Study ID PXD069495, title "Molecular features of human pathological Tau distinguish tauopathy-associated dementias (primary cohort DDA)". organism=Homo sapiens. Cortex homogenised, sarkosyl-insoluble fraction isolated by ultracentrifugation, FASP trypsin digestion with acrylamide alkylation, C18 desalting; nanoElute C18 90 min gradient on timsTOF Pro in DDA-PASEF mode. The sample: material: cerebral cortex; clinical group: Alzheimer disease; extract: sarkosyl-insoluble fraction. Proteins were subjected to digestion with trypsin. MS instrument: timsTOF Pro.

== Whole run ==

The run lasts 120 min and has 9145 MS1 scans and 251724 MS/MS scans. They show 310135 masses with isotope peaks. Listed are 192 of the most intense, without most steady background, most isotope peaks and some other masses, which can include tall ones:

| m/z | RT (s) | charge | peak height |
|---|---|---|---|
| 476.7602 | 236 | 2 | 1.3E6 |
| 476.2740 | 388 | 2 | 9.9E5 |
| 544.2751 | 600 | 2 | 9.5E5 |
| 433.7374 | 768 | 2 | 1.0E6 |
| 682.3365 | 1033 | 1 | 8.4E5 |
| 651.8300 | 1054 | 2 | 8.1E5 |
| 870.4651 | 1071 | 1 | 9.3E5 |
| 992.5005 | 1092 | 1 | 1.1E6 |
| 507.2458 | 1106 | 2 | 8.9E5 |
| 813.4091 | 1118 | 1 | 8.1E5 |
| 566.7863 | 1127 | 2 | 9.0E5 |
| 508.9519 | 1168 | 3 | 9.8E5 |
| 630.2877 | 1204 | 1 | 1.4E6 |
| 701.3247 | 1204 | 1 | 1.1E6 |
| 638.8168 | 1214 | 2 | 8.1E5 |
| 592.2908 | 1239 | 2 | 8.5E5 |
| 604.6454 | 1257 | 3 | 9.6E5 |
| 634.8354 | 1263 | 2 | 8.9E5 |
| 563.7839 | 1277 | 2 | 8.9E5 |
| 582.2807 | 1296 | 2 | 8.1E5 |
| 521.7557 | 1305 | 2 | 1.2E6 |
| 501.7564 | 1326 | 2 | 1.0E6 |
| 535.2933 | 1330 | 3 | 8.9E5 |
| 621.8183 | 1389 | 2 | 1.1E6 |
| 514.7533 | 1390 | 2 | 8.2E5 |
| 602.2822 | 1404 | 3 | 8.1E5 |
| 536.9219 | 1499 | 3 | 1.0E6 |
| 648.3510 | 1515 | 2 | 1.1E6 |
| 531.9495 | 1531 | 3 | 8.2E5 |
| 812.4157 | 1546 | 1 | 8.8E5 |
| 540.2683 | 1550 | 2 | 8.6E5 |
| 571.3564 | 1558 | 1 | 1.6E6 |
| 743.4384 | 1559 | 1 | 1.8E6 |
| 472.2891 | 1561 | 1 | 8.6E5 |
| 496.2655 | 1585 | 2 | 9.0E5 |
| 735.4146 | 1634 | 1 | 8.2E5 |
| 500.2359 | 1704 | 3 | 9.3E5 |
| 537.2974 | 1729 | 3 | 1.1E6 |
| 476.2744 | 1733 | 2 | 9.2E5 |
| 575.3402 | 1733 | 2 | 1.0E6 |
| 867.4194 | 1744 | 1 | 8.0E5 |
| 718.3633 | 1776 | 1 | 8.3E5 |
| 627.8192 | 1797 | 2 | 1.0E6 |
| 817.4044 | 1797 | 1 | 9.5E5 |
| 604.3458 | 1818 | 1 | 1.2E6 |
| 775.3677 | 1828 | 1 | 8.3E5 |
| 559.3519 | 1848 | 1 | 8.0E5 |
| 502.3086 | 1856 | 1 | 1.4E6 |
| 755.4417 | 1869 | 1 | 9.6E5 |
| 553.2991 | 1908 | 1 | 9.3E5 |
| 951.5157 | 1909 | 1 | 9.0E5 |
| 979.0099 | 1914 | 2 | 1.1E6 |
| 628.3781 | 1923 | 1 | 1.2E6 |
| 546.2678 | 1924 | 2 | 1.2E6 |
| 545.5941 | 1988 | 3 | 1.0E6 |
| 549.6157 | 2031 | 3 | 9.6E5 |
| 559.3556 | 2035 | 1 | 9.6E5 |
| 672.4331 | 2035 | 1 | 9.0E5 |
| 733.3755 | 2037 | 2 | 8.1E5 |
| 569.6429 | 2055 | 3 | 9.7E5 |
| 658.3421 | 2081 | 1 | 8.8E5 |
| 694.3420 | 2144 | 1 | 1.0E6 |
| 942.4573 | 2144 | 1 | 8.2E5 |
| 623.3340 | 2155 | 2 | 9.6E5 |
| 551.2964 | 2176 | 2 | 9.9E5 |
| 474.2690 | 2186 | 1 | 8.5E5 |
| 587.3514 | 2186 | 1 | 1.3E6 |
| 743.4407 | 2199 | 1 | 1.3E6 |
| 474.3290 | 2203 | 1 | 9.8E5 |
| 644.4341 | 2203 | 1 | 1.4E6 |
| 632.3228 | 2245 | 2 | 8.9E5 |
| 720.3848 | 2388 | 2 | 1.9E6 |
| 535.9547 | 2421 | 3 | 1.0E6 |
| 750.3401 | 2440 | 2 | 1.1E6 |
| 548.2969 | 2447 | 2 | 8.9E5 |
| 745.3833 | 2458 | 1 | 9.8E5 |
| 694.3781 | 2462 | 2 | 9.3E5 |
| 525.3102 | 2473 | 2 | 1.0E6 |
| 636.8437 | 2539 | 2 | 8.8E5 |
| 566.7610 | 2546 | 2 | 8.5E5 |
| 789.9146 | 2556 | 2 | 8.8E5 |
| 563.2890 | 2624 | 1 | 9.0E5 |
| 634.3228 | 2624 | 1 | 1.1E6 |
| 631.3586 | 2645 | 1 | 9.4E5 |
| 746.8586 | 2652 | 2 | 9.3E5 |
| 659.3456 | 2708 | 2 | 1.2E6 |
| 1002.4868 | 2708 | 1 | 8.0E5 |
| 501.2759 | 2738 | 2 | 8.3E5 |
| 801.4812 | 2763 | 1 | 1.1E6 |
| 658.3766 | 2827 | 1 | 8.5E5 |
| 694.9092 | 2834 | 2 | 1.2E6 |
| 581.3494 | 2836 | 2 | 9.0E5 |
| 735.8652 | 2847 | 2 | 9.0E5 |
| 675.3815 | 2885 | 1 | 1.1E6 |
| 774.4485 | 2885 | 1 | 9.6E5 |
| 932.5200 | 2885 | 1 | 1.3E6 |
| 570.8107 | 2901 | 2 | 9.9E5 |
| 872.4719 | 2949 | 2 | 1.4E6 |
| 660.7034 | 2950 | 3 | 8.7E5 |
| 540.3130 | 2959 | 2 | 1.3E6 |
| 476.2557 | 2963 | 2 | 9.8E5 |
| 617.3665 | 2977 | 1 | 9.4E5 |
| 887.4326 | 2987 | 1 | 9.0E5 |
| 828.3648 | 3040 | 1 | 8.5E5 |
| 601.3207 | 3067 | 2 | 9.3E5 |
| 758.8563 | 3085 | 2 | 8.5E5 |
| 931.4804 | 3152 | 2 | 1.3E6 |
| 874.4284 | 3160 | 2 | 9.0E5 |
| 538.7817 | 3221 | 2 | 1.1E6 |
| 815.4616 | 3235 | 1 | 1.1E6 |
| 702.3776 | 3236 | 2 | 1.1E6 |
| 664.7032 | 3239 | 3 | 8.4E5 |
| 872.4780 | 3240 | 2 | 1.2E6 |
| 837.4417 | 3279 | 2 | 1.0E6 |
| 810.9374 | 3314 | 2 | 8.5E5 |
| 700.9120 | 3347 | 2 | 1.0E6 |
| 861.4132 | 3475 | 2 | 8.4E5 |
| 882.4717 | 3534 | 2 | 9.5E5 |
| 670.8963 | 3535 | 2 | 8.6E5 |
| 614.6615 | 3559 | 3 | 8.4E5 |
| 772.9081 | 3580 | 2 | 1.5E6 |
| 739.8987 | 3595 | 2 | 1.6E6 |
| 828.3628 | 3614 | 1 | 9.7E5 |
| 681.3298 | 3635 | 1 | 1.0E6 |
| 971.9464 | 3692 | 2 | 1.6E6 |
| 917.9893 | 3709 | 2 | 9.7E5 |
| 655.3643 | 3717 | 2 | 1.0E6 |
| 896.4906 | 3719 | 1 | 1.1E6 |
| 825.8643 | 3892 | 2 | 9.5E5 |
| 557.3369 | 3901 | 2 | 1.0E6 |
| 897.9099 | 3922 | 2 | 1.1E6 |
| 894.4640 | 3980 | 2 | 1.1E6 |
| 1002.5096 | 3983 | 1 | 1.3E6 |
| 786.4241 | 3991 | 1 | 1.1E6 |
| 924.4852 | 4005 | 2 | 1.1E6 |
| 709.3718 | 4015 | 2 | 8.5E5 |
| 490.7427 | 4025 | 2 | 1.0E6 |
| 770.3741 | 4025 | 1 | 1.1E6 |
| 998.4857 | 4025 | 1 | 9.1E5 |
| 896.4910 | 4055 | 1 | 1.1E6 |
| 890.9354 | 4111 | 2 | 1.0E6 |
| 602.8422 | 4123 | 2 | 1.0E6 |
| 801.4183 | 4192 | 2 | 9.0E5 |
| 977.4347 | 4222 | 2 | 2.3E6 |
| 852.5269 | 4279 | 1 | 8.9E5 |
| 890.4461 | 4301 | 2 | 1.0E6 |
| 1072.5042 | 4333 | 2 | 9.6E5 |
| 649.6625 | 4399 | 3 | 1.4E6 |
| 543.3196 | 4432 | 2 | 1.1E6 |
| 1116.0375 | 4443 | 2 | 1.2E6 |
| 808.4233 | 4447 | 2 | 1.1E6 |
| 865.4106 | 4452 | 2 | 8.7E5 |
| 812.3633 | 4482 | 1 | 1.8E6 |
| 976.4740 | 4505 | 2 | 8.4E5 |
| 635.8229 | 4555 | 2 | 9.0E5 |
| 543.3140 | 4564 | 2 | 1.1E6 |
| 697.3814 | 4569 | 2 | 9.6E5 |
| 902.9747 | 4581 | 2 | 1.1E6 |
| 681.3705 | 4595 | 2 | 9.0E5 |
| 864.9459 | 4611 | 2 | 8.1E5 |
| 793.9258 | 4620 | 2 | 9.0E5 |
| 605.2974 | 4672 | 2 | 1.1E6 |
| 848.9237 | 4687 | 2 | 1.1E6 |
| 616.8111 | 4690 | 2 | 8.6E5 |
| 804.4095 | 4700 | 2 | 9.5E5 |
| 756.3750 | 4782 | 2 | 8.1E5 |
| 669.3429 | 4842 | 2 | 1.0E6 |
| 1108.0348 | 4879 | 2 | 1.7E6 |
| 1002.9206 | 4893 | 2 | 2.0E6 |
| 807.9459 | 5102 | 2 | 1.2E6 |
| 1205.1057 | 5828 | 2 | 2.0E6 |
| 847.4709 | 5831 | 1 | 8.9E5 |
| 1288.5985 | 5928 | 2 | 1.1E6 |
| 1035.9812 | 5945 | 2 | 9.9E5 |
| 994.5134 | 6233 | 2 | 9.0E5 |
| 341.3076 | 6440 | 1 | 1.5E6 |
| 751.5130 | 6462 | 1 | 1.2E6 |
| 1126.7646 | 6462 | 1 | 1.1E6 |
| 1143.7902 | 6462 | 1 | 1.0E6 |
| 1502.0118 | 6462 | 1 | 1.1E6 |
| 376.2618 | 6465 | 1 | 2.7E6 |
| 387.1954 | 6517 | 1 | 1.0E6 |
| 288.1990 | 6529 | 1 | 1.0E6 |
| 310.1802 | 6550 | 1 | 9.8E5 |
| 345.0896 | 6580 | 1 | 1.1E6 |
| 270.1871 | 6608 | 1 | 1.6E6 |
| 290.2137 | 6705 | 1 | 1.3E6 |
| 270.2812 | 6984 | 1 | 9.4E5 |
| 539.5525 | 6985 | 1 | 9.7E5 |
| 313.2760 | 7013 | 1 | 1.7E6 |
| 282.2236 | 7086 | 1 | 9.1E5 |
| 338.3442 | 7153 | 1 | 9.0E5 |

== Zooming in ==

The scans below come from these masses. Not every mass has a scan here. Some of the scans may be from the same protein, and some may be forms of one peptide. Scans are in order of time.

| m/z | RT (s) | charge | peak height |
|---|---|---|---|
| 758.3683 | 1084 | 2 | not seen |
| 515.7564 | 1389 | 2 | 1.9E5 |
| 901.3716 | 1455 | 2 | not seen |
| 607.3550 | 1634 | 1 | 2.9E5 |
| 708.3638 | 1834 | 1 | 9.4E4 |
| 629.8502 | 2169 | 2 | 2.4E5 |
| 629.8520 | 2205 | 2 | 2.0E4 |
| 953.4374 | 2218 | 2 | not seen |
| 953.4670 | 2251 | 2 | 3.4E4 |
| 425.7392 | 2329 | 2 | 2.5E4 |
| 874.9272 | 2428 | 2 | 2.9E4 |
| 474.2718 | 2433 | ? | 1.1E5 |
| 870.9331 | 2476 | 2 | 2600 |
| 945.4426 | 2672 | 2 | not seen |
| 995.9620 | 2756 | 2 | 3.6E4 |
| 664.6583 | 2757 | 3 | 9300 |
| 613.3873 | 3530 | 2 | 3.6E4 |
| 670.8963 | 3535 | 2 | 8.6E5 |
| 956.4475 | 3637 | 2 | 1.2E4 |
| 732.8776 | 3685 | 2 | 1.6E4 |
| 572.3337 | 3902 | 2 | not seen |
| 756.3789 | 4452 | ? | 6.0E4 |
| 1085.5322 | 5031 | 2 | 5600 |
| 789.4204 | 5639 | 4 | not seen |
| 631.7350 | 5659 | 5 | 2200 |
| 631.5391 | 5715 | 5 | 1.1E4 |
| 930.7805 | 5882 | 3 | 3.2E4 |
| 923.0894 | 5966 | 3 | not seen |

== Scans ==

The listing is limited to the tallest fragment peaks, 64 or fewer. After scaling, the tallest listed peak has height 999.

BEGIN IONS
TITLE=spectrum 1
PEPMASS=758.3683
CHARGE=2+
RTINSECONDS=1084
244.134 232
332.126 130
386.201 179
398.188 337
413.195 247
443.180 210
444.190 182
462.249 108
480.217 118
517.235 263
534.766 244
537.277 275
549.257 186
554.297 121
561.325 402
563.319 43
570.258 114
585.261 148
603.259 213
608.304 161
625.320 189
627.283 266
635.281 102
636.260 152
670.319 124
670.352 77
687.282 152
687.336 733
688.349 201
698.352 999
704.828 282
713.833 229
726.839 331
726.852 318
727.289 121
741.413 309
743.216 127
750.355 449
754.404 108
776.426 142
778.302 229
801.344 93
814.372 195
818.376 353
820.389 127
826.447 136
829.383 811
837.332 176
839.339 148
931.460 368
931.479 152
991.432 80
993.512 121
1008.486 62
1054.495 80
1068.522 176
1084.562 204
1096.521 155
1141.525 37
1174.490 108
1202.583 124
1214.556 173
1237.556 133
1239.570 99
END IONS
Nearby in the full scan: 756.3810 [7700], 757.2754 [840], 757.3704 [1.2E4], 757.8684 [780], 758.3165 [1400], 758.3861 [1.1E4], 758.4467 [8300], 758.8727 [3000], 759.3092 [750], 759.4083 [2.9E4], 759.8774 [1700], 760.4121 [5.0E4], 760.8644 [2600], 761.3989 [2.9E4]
Assigned peaks: y_6 (687.336), y_7 (818.376), y_8 (931.460), y_9 (1068.522), y_9(2+) (534.766), b_6 (585.261), b_7 (698.352), b_8 (829.383), b_10 (1054.495), b_11 (1141.525), y_6-NH3 (670.319), y_7-NH3 (801.344), b_12-H2O (1237.556), a_7 (670.352), int MPQS (444.190)
Best match: SSSSVHLMPQSNNK (probable)
From: Calcium/calmodulin-dependent protein kinase type II subunit gamma (CAMK2G, Q13555)

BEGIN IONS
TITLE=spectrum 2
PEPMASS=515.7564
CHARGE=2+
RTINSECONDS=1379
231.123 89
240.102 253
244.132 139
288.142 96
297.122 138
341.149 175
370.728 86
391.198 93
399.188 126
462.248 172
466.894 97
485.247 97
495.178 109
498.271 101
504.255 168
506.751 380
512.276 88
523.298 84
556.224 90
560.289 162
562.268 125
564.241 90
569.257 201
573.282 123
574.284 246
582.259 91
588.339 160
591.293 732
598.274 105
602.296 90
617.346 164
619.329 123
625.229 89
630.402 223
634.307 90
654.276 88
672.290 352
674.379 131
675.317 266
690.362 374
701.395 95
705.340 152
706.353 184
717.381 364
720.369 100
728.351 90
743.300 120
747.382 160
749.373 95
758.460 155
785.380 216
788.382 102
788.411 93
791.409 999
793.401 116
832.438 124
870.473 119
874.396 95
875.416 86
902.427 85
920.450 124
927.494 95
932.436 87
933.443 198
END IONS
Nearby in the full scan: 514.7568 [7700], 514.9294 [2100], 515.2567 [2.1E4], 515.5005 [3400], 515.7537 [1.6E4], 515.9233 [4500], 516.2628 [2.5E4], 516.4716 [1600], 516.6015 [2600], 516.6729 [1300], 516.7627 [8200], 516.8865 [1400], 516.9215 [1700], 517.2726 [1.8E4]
Assigned peaks: y_3 (462.248), y_4 (591.293), y_5 (690.362), y_6 (791.409), y_7 (902.427), b_2 (240.102), b_3 (341.149), b_5 (569.257), b_6 (743.300), y_4-H2O (573.282), prec-H2O(2+) (506.751)
Best match: QE[-18.0106]TVEC[+71.0371]LR (favoured)
From: Calcium/calmodulin-dependent protein kinase type II subunit gamma (CAMK2G, Q13555), if the peptide is right

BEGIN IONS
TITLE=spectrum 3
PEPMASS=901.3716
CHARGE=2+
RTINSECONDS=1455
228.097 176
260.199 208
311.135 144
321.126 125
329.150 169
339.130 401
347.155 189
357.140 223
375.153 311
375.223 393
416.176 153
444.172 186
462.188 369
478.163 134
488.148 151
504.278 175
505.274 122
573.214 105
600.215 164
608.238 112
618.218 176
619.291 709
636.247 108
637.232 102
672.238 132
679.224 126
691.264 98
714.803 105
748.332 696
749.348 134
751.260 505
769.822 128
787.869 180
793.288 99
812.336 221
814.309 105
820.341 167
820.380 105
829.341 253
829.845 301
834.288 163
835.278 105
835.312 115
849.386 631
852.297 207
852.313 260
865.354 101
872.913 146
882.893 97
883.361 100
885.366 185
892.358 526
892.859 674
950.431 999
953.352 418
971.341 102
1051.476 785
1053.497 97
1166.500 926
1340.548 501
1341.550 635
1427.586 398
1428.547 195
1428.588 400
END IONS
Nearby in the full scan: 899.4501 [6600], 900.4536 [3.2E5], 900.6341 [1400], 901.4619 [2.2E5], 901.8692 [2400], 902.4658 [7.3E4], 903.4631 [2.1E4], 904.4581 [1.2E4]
Assigned peaks: y_2 (260.199), y_3 (375.223), y_5 (619.291), y_6 (748.332), y_7 (849.386), y_8 (950.431), y_9 (1051.476), y_10 (1166.500), y_11 (1340.548), y_12 (1427.586), y_14(2+) (829.341), b_4 (375.153), b_5 (462.188), b_7 (751.260), b_8 (852.297), b_9 (953.352), y_13-H2O(2+) (769.822), y_14-H2O(2+) (820.341), b_3-H2O (228.097), b_4-H2O (357.140), b_5-H2O (444.172), b_6-H2O (618.218), b_8-H2O (834.288), b_8-NH3 (835.278), a_4 (347.155), prec-H2O(2+) (892.358), prec-NH3(2+) (892.859), int SC[+71.0371]N[+0.9840]T (478.163), y_14(2+) 13C (829.845), y_11 13C (1341.550), y_12 13C (1428.588)
Best match: GSTESC[+71.0371]N[+0.9840]TTTEDEDLK (secure)
From: Calcium/calmodulin-dependent protein kinase type II subunit gamma (CAMK2G, Q13555)

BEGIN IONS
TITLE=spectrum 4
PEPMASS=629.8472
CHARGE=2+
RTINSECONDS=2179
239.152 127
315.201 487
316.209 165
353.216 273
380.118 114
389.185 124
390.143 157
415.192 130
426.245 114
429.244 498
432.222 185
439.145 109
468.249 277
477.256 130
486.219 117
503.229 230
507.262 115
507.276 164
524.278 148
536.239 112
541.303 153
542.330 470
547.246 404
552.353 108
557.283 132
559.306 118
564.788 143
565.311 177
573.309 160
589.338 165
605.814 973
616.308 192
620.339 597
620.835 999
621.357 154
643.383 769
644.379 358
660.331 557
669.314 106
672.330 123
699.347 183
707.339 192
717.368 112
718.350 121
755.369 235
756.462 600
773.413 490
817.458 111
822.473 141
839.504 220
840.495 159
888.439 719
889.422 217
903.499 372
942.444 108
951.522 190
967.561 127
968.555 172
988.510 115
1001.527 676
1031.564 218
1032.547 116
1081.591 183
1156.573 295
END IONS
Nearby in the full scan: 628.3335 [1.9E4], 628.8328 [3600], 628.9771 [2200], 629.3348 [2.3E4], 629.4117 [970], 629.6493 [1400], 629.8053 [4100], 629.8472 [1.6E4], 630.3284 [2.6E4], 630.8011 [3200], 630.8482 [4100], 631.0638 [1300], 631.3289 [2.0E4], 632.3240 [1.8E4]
Assigned peaks: y_3 (315.201), y_4 (429.244), y_5 (542.330), y_6 (643.383), y_7 (756.462), y_8 (903.499), y_9 (1031.564), y_10(2+) (573.309), b_4 (503.229), b_5 (616.308), b_6 (717.368), y_8-CH4SO (839.504), y_9-CH4SO (967.561), y_9-H2O(2+) (507.276), y_10-CH4SO(2+) (541.303), y_10-NH3(2+) (564.788), b_6-H2O (699.347), prec-H2O(2+) (620.835), int QM[+15.9949]L (389.185), int NQM[+15.9949] (390.143)
Best match: INQM[+15.9949]LTINPAK (secure)
From: Calcium/calmodulin-dependent protein kinase type II subunit gamma (CAMK2G, Q13555) (or a close relative)

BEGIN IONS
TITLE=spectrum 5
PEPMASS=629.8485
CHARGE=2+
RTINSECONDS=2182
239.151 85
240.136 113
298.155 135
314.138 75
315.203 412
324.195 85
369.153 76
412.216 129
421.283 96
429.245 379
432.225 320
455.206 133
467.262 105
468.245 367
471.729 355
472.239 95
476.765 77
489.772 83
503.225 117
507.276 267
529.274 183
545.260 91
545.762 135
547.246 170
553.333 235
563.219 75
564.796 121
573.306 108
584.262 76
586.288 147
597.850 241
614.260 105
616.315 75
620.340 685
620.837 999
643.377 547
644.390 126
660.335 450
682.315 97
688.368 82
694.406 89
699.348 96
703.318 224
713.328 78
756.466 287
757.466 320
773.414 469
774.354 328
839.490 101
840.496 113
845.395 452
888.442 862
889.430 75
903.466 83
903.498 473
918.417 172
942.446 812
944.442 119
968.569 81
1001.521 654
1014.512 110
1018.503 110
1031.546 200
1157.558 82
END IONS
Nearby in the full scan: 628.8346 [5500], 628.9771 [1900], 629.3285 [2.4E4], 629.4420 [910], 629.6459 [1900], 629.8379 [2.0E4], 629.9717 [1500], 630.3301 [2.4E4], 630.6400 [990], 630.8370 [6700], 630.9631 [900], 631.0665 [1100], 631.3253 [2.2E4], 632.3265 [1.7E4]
The same precursor as scan 4 and at about the same time. Recurring here: that scan's b_5, y_3, y_4, y_6, y_7, y_8, y_9 and y_10(2+).
Assigned peaks: y_3 (315.203), y_4 (429.245), y_6 (643.377), y_7 (756.466), y_8 (903.498), y_9 (1031.546), y_10(2+) (573.306), b_4 (503.225), b_5 (616.315), y_4-NH3 (412.216), y_9-NH3 (1014.512), y_9-H2O(2+) (507.276), y_10-NH3(2+) (564.796), b_6-H2O (699.348), prec-CH4SO(2+) (597.850), prec-H2O(2+) (620.837)
Best match: INQM[+15.9949]LTINPAK (secure)
From: Calcium/calmodulin-dependent protein kinase type II subunit gamma (CAMK2G, Q13555) (or a close relative)

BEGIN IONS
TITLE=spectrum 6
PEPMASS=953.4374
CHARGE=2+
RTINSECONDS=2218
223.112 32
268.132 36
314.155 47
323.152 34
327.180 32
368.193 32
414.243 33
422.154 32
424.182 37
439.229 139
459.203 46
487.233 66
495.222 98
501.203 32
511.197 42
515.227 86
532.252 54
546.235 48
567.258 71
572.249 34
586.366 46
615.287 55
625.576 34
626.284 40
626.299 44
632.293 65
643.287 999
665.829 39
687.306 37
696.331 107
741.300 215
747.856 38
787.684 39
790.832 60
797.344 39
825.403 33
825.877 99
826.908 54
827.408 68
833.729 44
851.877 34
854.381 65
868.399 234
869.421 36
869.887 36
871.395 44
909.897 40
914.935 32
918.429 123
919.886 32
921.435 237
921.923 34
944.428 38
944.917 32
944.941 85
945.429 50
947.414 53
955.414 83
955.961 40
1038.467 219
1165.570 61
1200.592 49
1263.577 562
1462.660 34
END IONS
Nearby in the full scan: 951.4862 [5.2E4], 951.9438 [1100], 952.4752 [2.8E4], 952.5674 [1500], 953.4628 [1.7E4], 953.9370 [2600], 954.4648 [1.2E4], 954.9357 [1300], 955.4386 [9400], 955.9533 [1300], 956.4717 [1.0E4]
Assigned peaks: y_5 (567.258), y_6 (741.300), y_7 (854.381), y_9 (1038.467), y_11 (1263.577), y_11(2+) (632.293), y_12(2+) (696.331), y_15(2+) (825.877), b_6 (515.227), b_7 (643.287), b_9 (868.399), b_12 (1165.570), y_12-H2O(2+) (687.306), a_6 (487.233), a_7 (615.287), prec-CH4SO(2+) (921.435), prec-H2O(2+) (944.428), prec-NH3(2+) (944.917), int PSAGMQ (572.249)
Best match: APSAGMQPQPSLC[+71.0371]SSAM[+15.9949]R (probable)
From: Calcium/calmodulin-dependent protein kinase type II subunit gamma (CAMK2G, Q13555)

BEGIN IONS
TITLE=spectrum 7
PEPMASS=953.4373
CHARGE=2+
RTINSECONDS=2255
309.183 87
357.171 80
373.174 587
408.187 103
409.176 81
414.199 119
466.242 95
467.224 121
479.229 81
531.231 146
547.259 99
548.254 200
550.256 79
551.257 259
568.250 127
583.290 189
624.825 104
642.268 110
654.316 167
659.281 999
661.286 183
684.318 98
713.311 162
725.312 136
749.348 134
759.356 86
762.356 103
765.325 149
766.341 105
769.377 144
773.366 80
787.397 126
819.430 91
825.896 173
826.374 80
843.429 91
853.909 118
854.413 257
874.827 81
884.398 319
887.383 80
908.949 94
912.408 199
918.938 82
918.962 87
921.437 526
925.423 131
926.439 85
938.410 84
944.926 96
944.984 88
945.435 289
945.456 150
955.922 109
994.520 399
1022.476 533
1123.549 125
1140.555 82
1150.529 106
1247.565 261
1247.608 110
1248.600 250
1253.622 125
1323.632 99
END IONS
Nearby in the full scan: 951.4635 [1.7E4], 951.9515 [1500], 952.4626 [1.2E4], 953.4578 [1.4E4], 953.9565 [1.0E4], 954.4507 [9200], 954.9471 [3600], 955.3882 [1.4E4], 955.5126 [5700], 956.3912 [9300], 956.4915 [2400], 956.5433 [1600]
Assigned peaks: y_5 (551.257), y_6 (725.312), y_8 (925.423), y_9 (1022.476), y_10 (1150.529), y_11 (1247.608), b_6 (531.231), b_7 (659.281), b_9 (884.398), b_6-CH4SO (467.224), prec-CH4SO(2+) (921.437), prec-NH3(2+) (944.926)
Best match: APSAGM[+15.9949]QPQPSLC[+71.0371]SSAMR (probable); alternatively AP[+15.9949]SAGMQPQPSLC[+71.0371]SSAMR (outside chance)
From: Calcium/calmodulin-dependent protein kinase type II subunit gamma (CAMK2G, Q13555)

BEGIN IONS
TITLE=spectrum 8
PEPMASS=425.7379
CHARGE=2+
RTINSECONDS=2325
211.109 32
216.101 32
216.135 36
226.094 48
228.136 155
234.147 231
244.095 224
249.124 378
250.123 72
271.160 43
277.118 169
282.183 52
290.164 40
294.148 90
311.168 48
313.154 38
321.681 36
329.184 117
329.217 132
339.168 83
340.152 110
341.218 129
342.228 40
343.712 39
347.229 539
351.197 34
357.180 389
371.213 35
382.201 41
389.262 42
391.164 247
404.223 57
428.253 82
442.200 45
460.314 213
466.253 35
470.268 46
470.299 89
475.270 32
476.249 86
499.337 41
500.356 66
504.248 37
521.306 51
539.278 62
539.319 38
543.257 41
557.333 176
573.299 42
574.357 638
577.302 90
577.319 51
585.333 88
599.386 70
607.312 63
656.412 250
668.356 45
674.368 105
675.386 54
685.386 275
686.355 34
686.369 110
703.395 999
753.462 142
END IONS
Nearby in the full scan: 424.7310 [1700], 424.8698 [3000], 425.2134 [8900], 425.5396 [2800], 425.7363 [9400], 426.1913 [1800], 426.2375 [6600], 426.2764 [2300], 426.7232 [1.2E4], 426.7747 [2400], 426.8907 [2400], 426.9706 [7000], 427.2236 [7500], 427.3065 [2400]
Assigned peaks: y_2 (234.147), y_3 (347.229), y_4 (460.314), y_5 (574.357), y_6 (703.395), b_2 (277.118), b_3 (391.164), b_4 (504.248), y_2-H2O (216.135), y_3-H2O (329.217), y_5-NH3 (557.333), y_6-H2O (685.386), y_6-NH3 (686.369), b_6-H2O (686.355), a_2 (249.124), a_4 (476.249), int EN-CO (216.101), int NL (228.136), int EN (244.095), int ENL-H2O (339.168), int NLL (341.218), int ENL (357.180), int NLLS (428.253)
Best match: FENLLSK (secure)
From: Calcium/calmodulin-dependent protein kinase type II subunit gamma (CAMK2G, Q13555)

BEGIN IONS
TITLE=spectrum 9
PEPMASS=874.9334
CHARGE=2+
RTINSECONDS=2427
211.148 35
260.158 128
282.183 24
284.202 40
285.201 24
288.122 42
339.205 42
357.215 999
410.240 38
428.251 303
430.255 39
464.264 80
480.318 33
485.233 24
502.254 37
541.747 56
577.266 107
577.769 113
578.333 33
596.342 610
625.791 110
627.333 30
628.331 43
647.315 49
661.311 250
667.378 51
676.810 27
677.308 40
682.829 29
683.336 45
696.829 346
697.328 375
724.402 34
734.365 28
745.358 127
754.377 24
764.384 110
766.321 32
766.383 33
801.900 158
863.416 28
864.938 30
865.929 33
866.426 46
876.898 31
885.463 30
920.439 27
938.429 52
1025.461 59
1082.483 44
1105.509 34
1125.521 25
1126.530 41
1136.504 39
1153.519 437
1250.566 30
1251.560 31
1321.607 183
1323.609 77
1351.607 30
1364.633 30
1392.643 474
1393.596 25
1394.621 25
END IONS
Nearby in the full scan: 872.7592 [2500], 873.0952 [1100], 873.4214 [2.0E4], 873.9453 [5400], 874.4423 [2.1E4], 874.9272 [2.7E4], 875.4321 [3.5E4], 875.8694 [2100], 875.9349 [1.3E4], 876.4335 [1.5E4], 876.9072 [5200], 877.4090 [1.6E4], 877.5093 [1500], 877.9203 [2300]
Assigned peaks: y_2 (260.158), y_3 (357.215), y_4 (428.251), y_6 (596.342), y_7 (667.378), y_8 (724.402), b_4 (464.264), b_5 (627.333), b_6 (764.384), b_7 (938.429), b_8 (1025.461), b_9 (1082.483), b_9(2+) (541.747), b_10 (1153.519), b_10(2+) (577.266), b_11 (1250.566), b_11(2+) (625.791), b_12 (1321.607), b_12(2+) (661.311), b_13 (1392.643), b_13(2+) (696.829), b_14(2+) (745.358), b_15(2+) (801.900), y_3-H2O (339.205), y_4-H2O (410.240), y_11-NH3 (1105.509), b_10-NH3 (1136.504), a_10 (1125.521), prec-H2O(2+) (865.929), prec-NH3(2+) (866.426), int APL (282.183), b_10(2+) 13C (577.769), b_13(2+) 13C (697.328), b_11 13C (1251.560)
Best match: LNVHYHC[+71.0371]SGAPAAPLQ (secure)
From: Calcium/calmodulin-dependent protein kinase type II subunit gamma (CAMK2G, Q13555)

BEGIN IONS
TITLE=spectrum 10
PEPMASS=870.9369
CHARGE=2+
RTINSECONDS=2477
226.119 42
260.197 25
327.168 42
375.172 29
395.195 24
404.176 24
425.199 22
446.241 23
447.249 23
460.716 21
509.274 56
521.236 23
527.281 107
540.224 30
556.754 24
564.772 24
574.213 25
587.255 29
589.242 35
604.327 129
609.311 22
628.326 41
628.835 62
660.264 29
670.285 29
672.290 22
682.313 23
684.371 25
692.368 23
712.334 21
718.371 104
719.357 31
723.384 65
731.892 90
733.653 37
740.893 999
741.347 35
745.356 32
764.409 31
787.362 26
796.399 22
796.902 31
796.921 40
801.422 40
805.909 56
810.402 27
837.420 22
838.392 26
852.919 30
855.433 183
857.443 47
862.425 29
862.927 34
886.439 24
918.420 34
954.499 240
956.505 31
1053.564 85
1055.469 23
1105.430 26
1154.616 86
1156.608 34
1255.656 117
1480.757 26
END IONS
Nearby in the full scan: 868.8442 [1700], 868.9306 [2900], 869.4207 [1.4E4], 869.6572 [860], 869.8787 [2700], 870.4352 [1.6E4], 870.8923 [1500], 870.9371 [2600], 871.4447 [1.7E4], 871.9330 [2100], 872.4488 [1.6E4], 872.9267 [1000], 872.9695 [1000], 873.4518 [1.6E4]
Assigned peaks: y_2 (260.197), y_6 (604.327), y_7 (718.371), y_8 (855.433), y_9 (954.499), y_10 (1053.564), y_10(2+) (527.281), y_11 (1154.616), y_12 (1255.656), y_12(2+) (628.326), y_13(2+) (692.368), y_14 (1480.757), y_14(2+) (740.893), b_5 (587.255), b_7 (787.362), b_8 (886.439), b_14(2+) (741.347), y_8-H2O (837.420), y_8-NH3 (838.392), y_14-H2O(2+) (731.892), y_15-H2O(2+) (796.399), y_15-NH3(2+) (796.902), b_6-H2O (670.285), prec-NH3(2+) (862.425), int PQ (226.119), int PQT (327.168), prec-NH3(2+) 13C (862.927)
Best match: MEPQTTVVHNATDGIK (secure)
From: Calcium/calmodulin-dependent protein kinase type II subunit gamma (CAMK2G, Q13555)

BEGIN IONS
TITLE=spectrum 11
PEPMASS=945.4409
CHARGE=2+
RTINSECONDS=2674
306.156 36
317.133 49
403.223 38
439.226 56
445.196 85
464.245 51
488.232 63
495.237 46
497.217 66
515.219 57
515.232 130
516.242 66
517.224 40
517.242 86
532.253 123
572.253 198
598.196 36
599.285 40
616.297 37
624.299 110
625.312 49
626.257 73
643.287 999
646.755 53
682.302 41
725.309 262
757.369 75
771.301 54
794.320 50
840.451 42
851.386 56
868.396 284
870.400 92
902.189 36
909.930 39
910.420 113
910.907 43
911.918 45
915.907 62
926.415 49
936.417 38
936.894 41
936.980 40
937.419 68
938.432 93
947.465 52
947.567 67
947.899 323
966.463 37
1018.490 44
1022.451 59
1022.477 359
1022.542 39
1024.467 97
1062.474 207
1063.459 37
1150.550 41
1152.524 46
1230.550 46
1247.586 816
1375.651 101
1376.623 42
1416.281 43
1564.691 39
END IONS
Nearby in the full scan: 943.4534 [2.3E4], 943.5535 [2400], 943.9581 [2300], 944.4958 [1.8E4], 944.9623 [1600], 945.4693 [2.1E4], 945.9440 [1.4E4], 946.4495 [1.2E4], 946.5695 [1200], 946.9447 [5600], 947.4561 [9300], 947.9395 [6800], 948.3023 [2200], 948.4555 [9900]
Compared with scan 7, this peptide measures about 15.99 Da lighter. Recurring here: scan 7's y_6, y_9, y_10 and y_11. Moved by the same mass: scan 7's b_6 to 515.232, b_7 to 643.287, b_9 to 868.396.
Assigned peaks: y_2 (306.156), y_6 (725.309), y_9 (1022.477), y_10 (1150.550), y_11 (1247.586), y_11(2+) (624.299), y_12 (1375.651), y_17(2+) (909.930), b_6 (515.232), b_7 (643.287), b_9 (868.396), y_11-NH3 (1230.550), b_6-H2O (497.217), b_7-NH3 (626.257), b_9-NH3 (851.386), prec-H2O(2+) (936.417), int PSAGMQ (572.253)
Best match: APSAGMQPQPSLC[+71.0371]SSAMR (probable)
From: Calcium/calmodulin-dependent protein kinase type II subunit gamma (CAMK2G, Q13555)

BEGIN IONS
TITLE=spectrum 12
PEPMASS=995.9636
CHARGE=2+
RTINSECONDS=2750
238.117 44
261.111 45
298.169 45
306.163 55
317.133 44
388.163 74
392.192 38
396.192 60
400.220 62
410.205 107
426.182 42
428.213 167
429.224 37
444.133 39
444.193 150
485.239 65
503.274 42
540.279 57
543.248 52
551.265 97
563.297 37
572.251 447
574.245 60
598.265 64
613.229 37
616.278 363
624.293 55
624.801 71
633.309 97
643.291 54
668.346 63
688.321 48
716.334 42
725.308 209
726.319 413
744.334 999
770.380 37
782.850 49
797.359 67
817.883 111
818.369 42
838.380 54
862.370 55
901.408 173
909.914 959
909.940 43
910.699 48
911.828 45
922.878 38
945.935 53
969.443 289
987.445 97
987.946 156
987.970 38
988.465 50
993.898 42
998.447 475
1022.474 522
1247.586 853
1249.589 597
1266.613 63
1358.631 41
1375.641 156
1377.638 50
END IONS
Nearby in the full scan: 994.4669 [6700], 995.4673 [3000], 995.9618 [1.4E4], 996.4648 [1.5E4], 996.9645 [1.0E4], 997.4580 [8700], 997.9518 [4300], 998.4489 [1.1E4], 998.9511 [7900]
Compared with scan 11, the neutral mass is about 101.05 Da heavier. Recurring here: scan 11's y_2, y_6, y_9, y_11, y_11(2+), y_12 and y_17(2+). Shifted by that mass: that scan's b_6 to 616.278 (b_7 here), b_7 to 744.334 (b_8 here), b_9 to 969.443 (b_10 here).
Assigned peaks: y_2 (306.163), y_5 (551.265), y_6 (725.308), y_7 (838.380), y_9 (1022.474), y_11 (1247.586), y_11(2+) (624.293), y_12 (1375.641), y_12(2+) (688.321), y_15(2+) (817.883), y_17(2+) (909.914), b_5 (428.213), b_6 (485.239), b_7 (616.278), b_8 (744.334), b_10 (969.443), b_13 (1266.613), y_12-NH3 (1358.631), y_17-NH3(2+) (901.408), b_5-H2O (410.205), b_7-H2O (598.265), b_8-H2O (726.319), b_13-NH3 (1249.589), a_5 (400.220), a_8 (716.334), prec-NH3(2+) (987.445), int AGMQ (388.163), int PSAGM (444.193), int PSAGMQ (572.251), prec-NH3(2+) 13C (987.946)
Best match: TAPSAGMQPQPSLC[+71.0371]SSAMR (secure)
From: Calcium/calmodulin-dependent protein kinase type II subunit gamma (CAMK2G, Q13555)

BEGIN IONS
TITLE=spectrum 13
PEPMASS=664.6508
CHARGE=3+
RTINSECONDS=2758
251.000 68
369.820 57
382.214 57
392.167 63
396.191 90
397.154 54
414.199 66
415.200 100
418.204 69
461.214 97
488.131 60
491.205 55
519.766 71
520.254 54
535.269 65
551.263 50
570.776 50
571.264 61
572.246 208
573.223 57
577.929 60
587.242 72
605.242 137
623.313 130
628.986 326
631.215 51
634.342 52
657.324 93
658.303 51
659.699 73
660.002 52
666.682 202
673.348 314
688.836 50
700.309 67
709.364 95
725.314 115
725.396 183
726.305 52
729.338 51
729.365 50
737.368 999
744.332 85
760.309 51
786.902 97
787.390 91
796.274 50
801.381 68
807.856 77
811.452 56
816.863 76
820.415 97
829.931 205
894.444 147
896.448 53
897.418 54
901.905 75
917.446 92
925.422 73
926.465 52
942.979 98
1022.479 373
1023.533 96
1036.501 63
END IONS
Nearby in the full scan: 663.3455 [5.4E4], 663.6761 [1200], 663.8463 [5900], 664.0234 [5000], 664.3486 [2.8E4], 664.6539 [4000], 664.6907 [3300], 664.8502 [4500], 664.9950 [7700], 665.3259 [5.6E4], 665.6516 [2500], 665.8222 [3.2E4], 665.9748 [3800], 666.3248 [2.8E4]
Assigned peaks: y_5 (551.263), y_6 (725.314), y_8 (925.422), y_9 (1022.479), b_8 (744.332), prec-H2O(3+) (658.303)
Best match: TAPSAGMQPQPSLC[+71.0371]SSAMR at M+1 (favoured)
From: Calcium/calmodulin-dependent protein kinase type II subunit gamma (CAMK2G, Q13555), if the peptide is right

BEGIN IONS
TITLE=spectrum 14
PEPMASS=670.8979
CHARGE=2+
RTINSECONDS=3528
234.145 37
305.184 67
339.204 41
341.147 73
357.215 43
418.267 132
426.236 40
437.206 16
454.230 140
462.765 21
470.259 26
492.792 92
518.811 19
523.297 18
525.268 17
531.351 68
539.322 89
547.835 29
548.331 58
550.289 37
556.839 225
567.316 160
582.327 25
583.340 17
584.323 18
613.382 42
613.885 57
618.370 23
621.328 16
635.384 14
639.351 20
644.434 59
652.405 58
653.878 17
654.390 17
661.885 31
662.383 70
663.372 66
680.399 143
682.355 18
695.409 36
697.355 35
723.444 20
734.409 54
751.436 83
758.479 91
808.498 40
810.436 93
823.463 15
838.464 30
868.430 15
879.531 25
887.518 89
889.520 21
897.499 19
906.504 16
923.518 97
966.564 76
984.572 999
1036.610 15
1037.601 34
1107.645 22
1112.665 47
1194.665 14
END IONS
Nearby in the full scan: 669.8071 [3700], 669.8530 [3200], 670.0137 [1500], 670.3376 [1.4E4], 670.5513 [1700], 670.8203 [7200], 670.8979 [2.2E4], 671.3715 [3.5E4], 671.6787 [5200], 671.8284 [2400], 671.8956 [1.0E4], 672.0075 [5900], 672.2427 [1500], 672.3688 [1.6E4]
Assigned peaks: y_2 (234.145), y_3 (305.184), y_4 (418.267), y_5 (531.351), y_6 (644.434), y_7 (758.479), y_8 (887.518), y_9 (984.572), y_9(2+) (492.792), y_10 (1112.665), y_10(2+) (556.839), y_11(2+) (613.382), b_3 (357.215), b_6 (697.355), b_7 (810.436), b_8 (923.518), b_9 (1036.610), b_9(2+) (518.811), b_10 (1107.645), b_11 (1194.665), y_9-H2O (966.564), y_10-H2O(2+) (547.835), y_10-NH3(2+) (548.331), b_3-H2O (339.204), b_8-NH3 (906.504), prec-H2O(2+) (661.885), prec-NH3(2+) (662.383), int PEN (341.147), int PENL (454.230), int ENLL (470.259), int PENLL (567.316), int PENLLL (680.399), y_11(2+) 13C (613.885)
Best match: DLKPENLLLASK (secure)
From: Calcium/calmodulin-dependent protein kinase type II subunit gamma (CAMK2G, Q13555) (or a close relative)

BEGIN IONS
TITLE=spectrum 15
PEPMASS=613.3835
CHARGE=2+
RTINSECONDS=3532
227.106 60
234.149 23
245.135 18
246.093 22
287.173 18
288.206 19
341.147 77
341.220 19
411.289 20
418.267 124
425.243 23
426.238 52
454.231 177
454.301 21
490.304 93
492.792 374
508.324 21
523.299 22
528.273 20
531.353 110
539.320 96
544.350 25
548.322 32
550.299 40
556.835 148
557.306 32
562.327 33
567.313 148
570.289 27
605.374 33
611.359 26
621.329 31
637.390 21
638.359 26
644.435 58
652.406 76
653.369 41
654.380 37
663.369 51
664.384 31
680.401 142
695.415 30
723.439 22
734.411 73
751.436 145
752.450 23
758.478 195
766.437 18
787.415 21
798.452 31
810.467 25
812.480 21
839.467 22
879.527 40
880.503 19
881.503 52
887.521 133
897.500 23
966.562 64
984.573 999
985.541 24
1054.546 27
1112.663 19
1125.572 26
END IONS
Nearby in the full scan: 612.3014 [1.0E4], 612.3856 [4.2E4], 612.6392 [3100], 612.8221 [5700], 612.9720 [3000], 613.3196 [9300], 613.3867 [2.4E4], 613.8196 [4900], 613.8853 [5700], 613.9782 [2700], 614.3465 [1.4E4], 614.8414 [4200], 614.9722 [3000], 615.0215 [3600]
Relative to scan 14, the neutral mass is about 115.03 Da lighter. Recurring here: that scan's y_5, y_6, y_7, y_8, y_9, y_9(2+), y_10 and y_10(2+). Shifted by that mass: scan 14's b_7 to 695.415 (b_6 here).
Assigned peaks: y_2 (234.149), y_4 (418.267), y_5 (531.353), y_6 (644.435), y_7 (758.478), y_8 (887.521), y_9 (984.573), y_9(2+) (492.792), y_10 (1112.663), y_10(2+) (556.835), b_6 (695.415), y_3-H2O (287.173), y_9-H2O (966.562), y_10-NH3(2+) (548.322), int PEN (341.147), int NLL (341.220), int PENL (454.231), int NLLL (454.301), int PENLL (567.313), int PENLLL (680.401)
Best match: LKPENLLLASK (secure)
From: Calcium/calmodulin-dependent protein kinase type II subunit gamma (CAMK2G, Q13555) (or a close relative)

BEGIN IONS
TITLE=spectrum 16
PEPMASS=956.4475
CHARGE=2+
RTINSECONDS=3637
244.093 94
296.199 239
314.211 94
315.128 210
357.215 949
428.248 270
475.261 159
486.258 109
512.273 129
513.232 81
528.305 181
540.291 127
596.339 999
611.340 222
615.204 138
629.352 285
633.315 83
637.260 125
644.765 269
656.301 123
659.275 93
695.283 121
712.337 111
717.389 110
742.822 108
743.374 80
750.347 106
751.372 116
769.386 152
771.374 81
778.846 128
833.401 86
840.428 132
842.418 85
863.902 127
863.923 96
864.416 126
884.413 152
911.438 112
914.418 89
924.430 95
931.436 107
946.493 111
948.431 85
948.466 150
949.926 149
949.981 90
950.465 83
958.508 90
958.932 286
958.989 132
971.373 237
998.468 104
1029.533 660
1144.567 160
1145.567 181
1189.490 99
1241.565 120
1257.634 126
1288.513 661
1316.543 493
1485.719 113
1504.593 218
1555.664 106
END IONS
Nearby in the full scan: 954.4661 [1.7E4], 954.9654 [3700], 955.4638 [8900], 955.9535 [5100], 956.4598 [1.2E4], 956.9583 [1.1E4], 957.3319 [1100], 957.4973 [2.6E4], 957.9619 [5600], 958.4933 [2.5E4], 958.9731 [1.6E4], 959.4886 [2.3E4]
Assigned peaks: y_3 (357.215), y_4 (428.248), y_6 (596.339), b_7 (950.465), b_11 (1316.543), b_13(2+) (742.822), b_14 (1555.664), b_5-NH3 (633.315)
Best match: WLNVHYHC[+47.9847]SGAPAAPLQ (outside chance)
From: Calcium/calmodulin-dependent protein kinase type II subunit gamma (CAMK2G, Q13555), if the peptide is right

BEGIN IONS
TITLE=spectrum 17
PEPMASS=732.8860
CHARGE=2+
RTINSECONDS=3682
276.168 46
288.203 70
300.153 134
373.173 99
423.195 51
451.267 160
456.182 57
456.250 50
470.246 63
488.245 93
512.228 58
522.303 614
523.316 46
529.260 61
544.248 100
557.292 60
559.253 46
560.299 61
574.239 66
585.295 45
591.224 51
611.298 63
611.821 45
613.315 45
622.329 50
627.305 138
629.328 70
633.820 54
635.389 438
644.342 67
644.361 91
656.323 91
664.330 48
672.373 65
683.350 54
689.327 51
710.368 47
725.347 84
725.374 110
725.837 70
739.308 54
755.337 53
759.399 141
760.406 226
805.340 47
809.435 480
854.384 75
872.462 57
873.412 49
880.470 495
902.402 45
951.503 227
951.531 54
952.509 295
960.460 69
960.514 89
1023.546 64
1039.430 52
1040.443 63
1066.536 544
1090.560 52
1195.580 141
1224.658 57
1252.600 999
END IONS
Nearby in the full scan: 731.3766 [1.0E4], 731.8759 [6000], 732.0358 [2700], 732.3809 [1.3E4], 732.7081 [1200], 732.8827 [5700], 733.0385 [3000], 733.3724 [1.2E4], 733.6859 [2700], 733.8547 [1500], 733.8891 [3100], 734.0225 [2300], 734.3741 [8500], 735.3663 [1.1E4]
Assigned peaks: y_2 (288.203), y_3 (451.267), y_4 (522.303), y_5 (635.389), y_6 (809.435), y_7 (880.470), y_8 (951.503), y_9 (1066.536), y_10 (1195.580), y_11 (1252.600), y_12(2+) (683.350), b_7 (656.323), int IGE (300.153)
Best match: VIGEDAAC[+71.0371]IAYIR (secure)
From: Calcium/calmodulin-dependent protein kinase type II subunit gamma (CAMK2G, Q13555) (or a close relative)

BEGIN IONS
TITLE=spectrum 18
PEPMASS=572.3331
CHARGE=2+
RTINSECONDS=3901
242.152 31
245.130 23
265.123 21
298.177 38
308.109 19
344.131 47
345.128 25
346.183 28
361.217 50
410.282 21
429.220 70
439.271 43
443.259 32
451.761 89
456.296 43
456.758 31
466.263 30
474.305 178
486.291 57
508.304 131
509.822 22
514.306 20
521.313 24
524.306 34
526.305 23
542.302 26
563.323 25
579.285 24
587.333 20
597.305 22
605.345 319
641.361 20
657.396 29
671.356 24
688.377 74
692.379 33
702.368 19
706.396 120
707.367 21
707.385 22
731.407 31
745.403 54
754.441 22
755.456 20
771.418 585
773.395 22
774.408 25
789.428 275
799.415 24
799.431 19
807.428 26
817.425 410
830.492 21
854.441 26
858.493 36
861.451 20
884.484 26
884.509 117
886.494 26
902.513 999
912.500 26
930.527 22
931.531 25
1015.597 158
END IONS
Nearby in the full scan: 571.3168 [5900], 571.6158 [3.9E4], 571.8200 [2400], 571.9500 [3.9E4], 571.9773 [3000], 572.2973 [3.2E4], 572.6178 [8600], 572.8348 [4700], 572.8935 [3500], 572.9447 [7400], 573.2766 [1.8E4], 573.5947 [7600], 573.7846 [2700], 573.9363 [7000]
Assigned peaks: y_3 (361.217), y_4 (474.305), y_5 (605.345), y_6 (706.396), y_7 (789.428), y_8 (902.513), y_8(2+) (451.761), y_9 (1015.597), y_9(2+) (508.304), b_3 (242.152), y_4-H2O (456.296), y_5-H2O (587.333), y_6-H2O (688.377), y_7-H2O (771.418), y_8-H2O (884.509), b_6-H2O (521.313), prec-H2O(2+) (563.323), int ML (245.130), int LT[-18.0106]T (298.177), int TML (346.183), int LT[-18.0106]TM (429.220)
Best match: GAILT[-18.0106]TMLVSR (uncertain); alternatively GAILTT[-18.0106]MLVSR (outside chance)
From: Calcium/calmodulin-dependent protein kinase type II subunit gamma (CAMK2G, Q13555)

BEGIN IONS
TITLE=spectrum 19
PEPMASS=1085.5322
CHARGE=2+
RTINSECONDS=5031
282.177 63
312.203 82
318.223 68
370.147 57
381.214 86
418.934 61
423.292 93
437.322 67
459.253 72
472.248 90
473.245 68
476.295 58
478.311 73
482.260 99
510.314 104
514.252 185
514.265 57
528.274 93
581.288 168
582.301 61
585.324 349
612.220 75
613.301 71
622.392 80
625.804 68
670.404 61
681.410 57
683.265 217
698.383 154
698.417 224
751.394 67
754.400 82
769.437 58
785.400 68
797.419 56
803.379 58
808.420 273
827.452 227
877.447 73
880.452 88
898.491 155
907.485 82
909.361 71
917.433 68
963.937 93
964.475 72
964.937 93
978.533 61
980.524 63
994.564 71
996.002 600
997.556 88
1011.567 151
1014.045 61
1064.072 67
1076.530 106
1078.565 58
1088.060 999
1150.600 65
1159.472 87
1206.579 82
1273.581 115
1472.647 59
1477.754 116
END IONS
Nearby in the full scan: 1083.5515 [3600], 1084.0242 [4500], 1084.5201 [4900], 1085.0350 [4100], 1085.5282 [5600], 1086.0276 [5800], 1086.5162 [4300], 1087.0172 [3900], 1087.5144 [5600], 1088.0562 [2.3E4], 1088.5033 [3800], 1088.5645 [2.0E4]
Assigned peaks: y_4 (482.260), y_10 (1159.472), y_13 (1472.647), b_4 (472.248), b_5 (585.324), b_6 (698.417), b_7 (827.452), b_8 (898.491), b_9 (1011.567), b_9-NH3 (994.564), prec-H2O(2+) (1076.530)
Best match: ITEQLIEAINN[+0.9840]GDFEAYTK (outside chance)
From: Calcium/calmodulin-dependent protein kinase type II subunit gamma (CAMK2G, Q13555), if the peptide is right

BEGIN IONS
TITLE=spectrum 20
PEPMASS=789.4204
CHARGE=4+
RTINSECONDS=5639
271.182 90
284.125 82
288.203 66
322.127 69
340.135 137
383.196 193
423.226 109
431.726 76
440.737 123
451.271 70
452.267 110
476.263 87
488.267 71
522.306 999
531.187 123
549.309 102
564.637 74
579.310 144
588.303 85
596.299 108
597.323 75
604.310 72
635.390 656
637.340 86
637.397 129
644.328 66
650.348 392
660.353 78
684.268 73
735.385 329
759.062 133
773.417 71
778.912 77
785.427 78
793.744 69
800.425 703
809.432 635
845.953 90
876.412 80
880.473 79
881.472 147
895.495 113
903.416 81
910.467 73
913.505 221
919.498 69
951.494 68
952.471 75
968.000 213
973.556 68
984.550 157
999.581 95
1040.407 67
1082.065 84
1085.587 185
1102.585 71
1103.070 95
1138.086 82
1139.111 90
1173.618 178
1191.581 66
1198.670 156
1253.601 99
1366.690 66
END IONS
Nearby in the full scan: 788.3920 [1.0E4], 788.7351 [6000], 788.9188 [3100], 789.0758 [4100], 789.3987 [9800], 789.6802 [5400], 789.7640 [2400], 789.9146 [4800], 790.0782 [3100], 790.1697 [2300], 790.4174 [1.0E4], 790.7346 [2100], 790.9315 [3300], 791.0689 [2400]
Assigned peaks: y_2 (288.203), y_3 (451.271), y_4 (522.306), y_5 (635.390), y_6 (809.432), y_7 (880.473), y_8 (951.494), y_8(2+) (476.263), y_17(2+) (968.000), b_8(2+) (440.737), b_15(2+) (845.953), b_16(2+) (895.495), b_16(3+) (597.323), b_20(2+) (1102.585), b_20(3+) (735.385), b_21(2+) (1138.086), b_21(3+) (759.062), b_22(2+) (1173.618), y_16-H2O(2+) (910.467), b_6-H2O (660.353), b_8-H2O(2+) (431.726), b_9-H2O(2+) (488.267), b_12-H2O(2+) (650.348)
Best match: N[+0.9840]SKPIHTTILNPHVHVIGEDAAC[+71.0371]IAYIR (uncertain); alternatively NSKPIHTTILN[+0.9840]PHVHVIGEDAAC[+71.0371]IAYIR (uncertain)
From: Calcium/calmodulin-dependent protein kinase type II subunit gamma (CAMK2G, Q13555) (or a close relative)

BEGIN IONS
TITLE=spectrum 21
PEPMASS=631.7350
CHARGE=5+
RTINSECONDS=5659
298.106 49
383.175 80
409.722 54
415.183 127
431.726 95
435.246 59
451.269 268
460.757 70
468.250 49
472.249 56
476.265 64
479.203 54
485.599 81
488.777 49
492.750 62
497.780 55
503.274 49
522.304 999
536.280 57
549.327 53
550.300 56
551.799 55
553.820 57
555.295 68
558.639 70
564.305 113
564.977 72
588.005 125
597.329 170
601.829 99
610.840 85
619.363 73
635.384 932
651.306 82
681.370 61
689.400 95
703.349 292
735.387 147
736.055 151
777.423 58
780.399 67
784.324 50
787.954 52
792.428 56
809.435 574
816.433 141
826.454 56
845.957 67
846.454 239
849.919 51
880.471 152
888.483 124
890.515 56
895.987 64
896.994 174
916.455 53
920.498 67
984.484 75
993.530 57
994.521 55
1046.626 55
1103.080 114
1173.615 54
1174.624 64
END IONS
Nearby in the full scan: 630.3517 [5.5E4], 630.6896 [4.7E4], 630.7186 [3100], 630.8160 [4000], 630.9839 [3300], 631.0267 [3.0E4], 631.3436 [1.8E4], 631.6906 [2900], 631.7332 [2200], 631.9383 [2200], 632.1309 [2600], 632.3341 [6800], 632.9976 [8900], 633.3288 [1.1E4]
Compared with scan 17, the neutral mass is about 1689.88 Da heavier. The peaks in common include scan 17's y_3, y_4, y_5, y_6 and y_7.
Assigned peaks: y_3 (451.269), y_4 (522.304), y_5 (635.384), y_6 (809.435), y_7 (880.471), y_8(2+) (476.265), b_9 (993.530), b_10(2+) (553.820), b_11(2+) (610.840), b_13(3+) (485.599), b_14(2+) (777.423), b_15(2+) (845.957), b_15(3+) (564.305), b_16(3+) (597.329), b_20(3+) (735.387), b_22(2+) (1173.615), b_8-H2O(2+) (431.726), b_11-H2O(2+) (601.829), int IGED (415.183), int PIHTT (550.300)
Best match: N[+0.9840]SKPIHTTILNPHVHVIGEDAAC[+71.0371]IAYIR (favoured)
From: Calcium/calmodulin-dependent protein kinase type II subunit gamma (CAMK2G, Q13555) (or a close relative), if the peptide is right

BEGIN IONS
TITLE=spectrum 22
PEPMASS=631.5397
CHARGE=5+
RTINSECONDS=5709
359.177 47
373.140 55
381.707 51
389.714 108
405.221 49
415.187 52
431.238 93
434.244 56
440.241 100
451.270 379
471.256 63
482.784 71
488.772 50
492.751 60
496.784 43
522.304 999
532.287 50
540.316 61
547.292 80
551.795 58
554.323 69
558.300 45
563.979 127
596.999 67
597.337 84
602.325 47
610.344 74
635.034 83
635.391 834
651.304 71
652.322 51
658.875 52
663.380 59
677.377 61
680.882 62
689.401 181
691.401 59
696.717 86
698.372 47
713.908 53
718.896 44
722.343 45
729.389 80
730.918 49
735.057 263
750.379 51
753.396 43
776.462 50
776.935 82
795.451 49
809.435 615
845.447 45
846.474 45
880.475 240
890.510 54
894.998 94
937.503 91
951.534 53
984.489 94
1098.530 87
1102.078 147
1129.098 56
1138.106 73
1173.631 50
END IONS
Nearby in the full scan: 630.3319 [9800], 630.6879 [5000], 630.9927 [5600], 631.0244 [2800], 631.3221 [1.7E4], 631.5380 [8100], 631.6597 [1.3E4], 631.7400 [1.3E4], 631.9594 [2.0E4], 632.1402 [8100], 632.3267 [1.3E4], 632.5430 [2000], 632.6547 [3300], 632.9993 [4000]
Relative to scan 17, this peptide measures about 1688.90 Da heavier. Shared peaks include scan 17's y_3, y_4, y_5, y_6 and y_7.
Assigned peaks: y_3 (451.270), y_4 (522.304), y_5 (635.391), y_6 (809.435), y_6(2+) (405.221), y_7 (880.475), y_20(2+) (1138.106), b_5 (540.316), b_6 (677.377), b_7(2+) (389.714), b_8(2+) (440.241), b_9(2+) (496.784), b_11(2+) (610.344), b_12(2+) (658.875), b_14(2+) (776.935), b_15(2+) (845.447), b_15(3+) (563.979), b_16(2+) (894.998), b_16(3+) (596.999), b_17(2+) (951.534), b_19(3+) (696.717), b_20(2+) (1102.078), b_20(3+) (735.057), y_3-NH3 (434.244), b_8-H2O(2+) (431.238), b_13-NH3(2+) (718.896), b_21-NH3(2+) (1129.098), int AC[+71.0371]I (359.177), int PIHTTI (663.380), b_16(3+) 13C (597.337)
Best match: NSKPIHTTILNPHVHVIGEDAAC[+71.0371]IAYIR (secure)
From: Calcium/calmodulin-dependent protein kinase type II subunit gamma (CAMK2G, Q13555) (or a close relative)

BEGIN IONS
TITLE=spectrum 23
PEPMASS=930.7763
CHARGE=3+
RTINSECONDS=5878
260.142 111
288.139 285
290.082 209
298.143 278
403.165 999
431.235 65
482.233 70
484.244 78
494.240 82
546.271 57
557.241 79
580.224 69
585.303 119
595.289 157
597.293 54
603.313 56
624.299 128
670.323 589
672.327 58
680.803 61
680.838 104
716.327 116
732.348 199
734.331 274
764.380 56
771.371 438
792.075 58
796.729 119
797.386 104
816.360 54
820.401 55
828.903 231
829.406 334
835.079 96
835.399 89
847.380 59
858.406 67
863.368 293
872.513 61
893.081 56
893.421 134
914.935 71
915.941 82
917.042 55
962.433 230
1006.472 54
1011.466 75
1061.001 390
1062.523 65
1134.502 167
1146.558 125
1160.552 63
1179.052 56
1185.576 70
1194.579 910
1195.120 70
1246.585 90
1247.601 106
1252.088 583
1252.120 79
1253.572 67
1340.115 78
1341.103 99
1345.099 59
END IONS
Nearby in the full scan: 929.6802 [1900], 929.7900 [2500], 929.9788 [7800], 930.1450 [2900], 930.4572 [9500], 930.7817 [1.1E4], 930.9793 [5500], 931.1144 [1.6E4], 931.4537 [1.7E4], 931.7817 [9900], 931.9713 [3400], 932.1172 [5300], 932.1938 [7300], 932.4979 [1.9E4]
Assigned peaks: y_3 (431.235), y_4 (546.271), y_6 (734.331), y_7 (863.368), y_8 (962.433), y_10(2+) (595.289), y_11 (1246.585), y_15(2+) (828.903), y_16(2+) (893.421), y_19(2+) (1061.001), y_22(2+) (1194.579), y_23(2+) (1252.088), y_24(3+) (893.081), b_2 (288.139), b_3 (403.165), b_5 (557.241), b_6 (670.323), b_7 (771.371), b_8 (858.406), b_10 (1134.502), y_6-H2O (716.327), y_15-NH3(2+) (820.401), y_22-H2O(2+) (1185.576), a_2 (260.142), int C[+71.0371]D (290.082), int PGLTSF (603.313), y_15(2+) 13C (829.406)
Best match: IC[+71.0371]DPGLTSFEPEALGNLVEGMDFHK (secure)
From: Calcium/calmodulin-dependent protein kinase type II subunit gamma (CAMK2G, Q13555)

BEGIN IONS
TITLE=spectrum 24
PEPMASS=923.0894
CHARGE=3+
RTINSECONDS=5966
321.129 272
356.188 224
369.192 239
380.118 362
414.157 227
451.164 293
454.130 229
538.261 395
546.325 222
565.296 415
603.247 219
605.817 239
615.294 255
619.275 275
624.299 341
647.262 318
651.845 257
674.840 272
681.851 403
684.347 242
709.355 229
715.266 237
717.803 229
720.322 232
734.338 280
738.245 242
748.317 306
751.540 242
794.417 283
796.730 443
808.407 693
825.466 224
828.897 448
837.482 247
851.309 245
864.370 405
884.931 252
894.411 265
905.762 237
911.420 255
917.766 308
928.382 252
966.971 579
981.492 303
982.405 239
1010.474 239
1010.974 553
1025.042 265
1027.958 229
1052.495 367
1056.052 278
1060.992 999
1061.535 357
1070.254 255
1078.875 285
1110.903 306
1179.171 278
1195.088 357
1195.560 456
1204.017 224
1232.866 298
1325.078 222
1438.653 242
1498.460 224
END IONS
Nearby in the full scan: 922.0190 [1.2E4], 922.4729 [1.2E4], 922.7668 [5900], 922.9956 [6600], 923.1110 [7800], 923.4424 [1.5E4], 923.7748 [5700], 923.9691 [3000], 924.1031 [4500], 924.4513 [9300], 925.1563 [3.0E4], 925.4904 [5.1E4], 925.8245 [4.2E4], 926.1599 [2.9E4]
Assigned peaks: y_6 (734.338), y_9(2+) (538.261), y_15(2+) (828.897), y_17(2+) (966.971), y_18(2+) (1010.474), y_19(2+) (1060.992), b_3 (380.118), b_6 (647.262), b_7 (748.317), b_9 (982.405), y_11-NH3(2+) (615.294), y_16-NH3(2+) (884.931), y_19-NH3(2+) (1052.495), a_6 (619.275), a_7 (720.322), int ALGN (356.188), int GMDF (451.164), y_18(2+) 13C (1010.974)
Best match: IC[+47.9847]DPGLTSFEPEALGNLVEGMDFHK (outside chance)
From: Calcium/calmodulin-dependent protein kinase type II subunit gamma (CAMK2G, Q13555), if the peptide is right

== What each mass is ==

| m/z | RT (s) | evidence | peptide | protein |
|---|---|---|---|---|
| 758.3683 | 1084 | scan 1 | SSSSVHLMPQSNNK | CAMK2G |
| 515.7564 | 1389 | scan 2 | QE[-18.0106]TVEC[+71.0371]LR (uncertain) | CAMK2G, if the peptide is right |
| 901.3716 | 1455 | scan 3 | GSTESC[+71.0371]N[+0.9840]TTTEDEDLK | CAMK2G |
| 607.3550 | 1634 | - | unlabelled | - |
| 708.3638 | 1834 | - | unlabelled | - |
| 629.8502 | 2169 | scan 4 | INQM[+15.9949]LTINPAK | CAMK2G (or a close relative) |
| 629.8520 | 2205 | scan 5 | INQM[+15.9949]LTINPAK | CAMK2G (or a close relative) |
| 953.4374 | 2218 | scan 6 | APSAGMQPQPSLC[+71.0371]SSAM[+15.9949]R | CAMK2G |
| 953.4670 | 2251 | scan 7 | APSAGM[+15.9949]QPQPSLC[+71.0371]SSAMR (site uncertain) | CAMK2G |
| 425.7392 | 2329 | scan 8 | FENLLSK | CAMK2G |
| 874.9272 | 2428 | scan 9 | LNVHYHC[+71.0371]SGAPAAPLQ | CAMK2G |
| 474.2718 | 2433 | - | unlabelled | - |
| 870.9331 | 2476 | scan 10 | MEPQTTVVHNATDGIK | CAMK2G |
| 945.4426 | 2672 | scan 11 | APSAGMQPQPSLC[+71.0371]SSAMR | CAMK2G |
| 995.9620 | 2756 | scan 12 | TAPSAGMQPQPSLC[+71.0371]SSAMR | CAMK2G |
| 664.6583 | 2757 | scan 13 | TAPSAGMQPQPSLC[+71.0371]SSAMR at M+1 (uncertain) | CAMK2G, if the peptide is right |
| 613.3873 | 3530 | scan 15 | LKPENLLLASK | CAMK2G (or a close relative) |
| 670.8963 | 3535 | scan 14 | DLKPENLLLASK | CAMK2G (or a close relative) |
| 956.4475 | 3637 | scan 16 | WLNVHYHC[+47.9847]SGAPAAPLQ (only a guess) | CAMK2G, if the peptide is right |
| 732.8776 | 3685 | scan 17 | VIGEDAAC[+71.0371]IAYIR | CAMK2G (or a close relative) |
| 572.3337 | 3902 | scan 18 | GAILT[-18.0106]TMLVSR (site uncertain) | CAMK2G |
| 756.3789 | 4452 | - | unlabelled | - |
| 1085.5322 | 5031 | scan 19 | ITEQLIEAINN[+0.9840]GDFEAYTK (only a guess) | CAMK2G, if the peptide is right |
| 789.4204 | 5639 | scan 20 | N[+0.9840]SKPIHTTILNPHVHVIGEDAAC[+71.0371]IAYIR (site uncertain) | CAMK2G (or a close relative) |
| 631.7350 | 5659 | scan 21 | N[+0.9840]SKPIHTTILNPHVHVIGEDAAC[+71.0371]IAYIR (uncertain) | CAMK2G (or a close relative), if the peptide is right |
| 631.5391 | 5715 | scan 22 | NSKPIHTTILNPHVHVIGEDAAC[+71.0371]IAYIR | CAMK2G (or a close relative) |
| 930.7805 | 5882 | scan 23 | IC[+71.0371]DPGLTSFEPEALGNLVEGMDFHK | CAMK2G |
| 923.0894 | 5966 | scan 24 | IC[+47.9847]DPGLTSFEPEALGNLVEGMDFHK (only a guess) | CAMK2G, if the peptide is right |

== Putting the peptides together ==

- Scans 1, 3, 4, 5, 6, 7, 8, 9, 10, 11, 12, 14, 15, 17, 18, 20, 22 and 23: 14 peptides of Calcium/calmodulin-dependent protein kinase type II subunit gamma (CAMK2G, Q13555). These scans cover residues 136-147, 249-259, 302-312, 334-347, 364-395, 408-426, 452-476, 479-513 and 543-558 of its 558 residues. 5 of the peptides could also come from a close relative. Scans 2, 13, 16, 19, 21 and 24 may belong here too.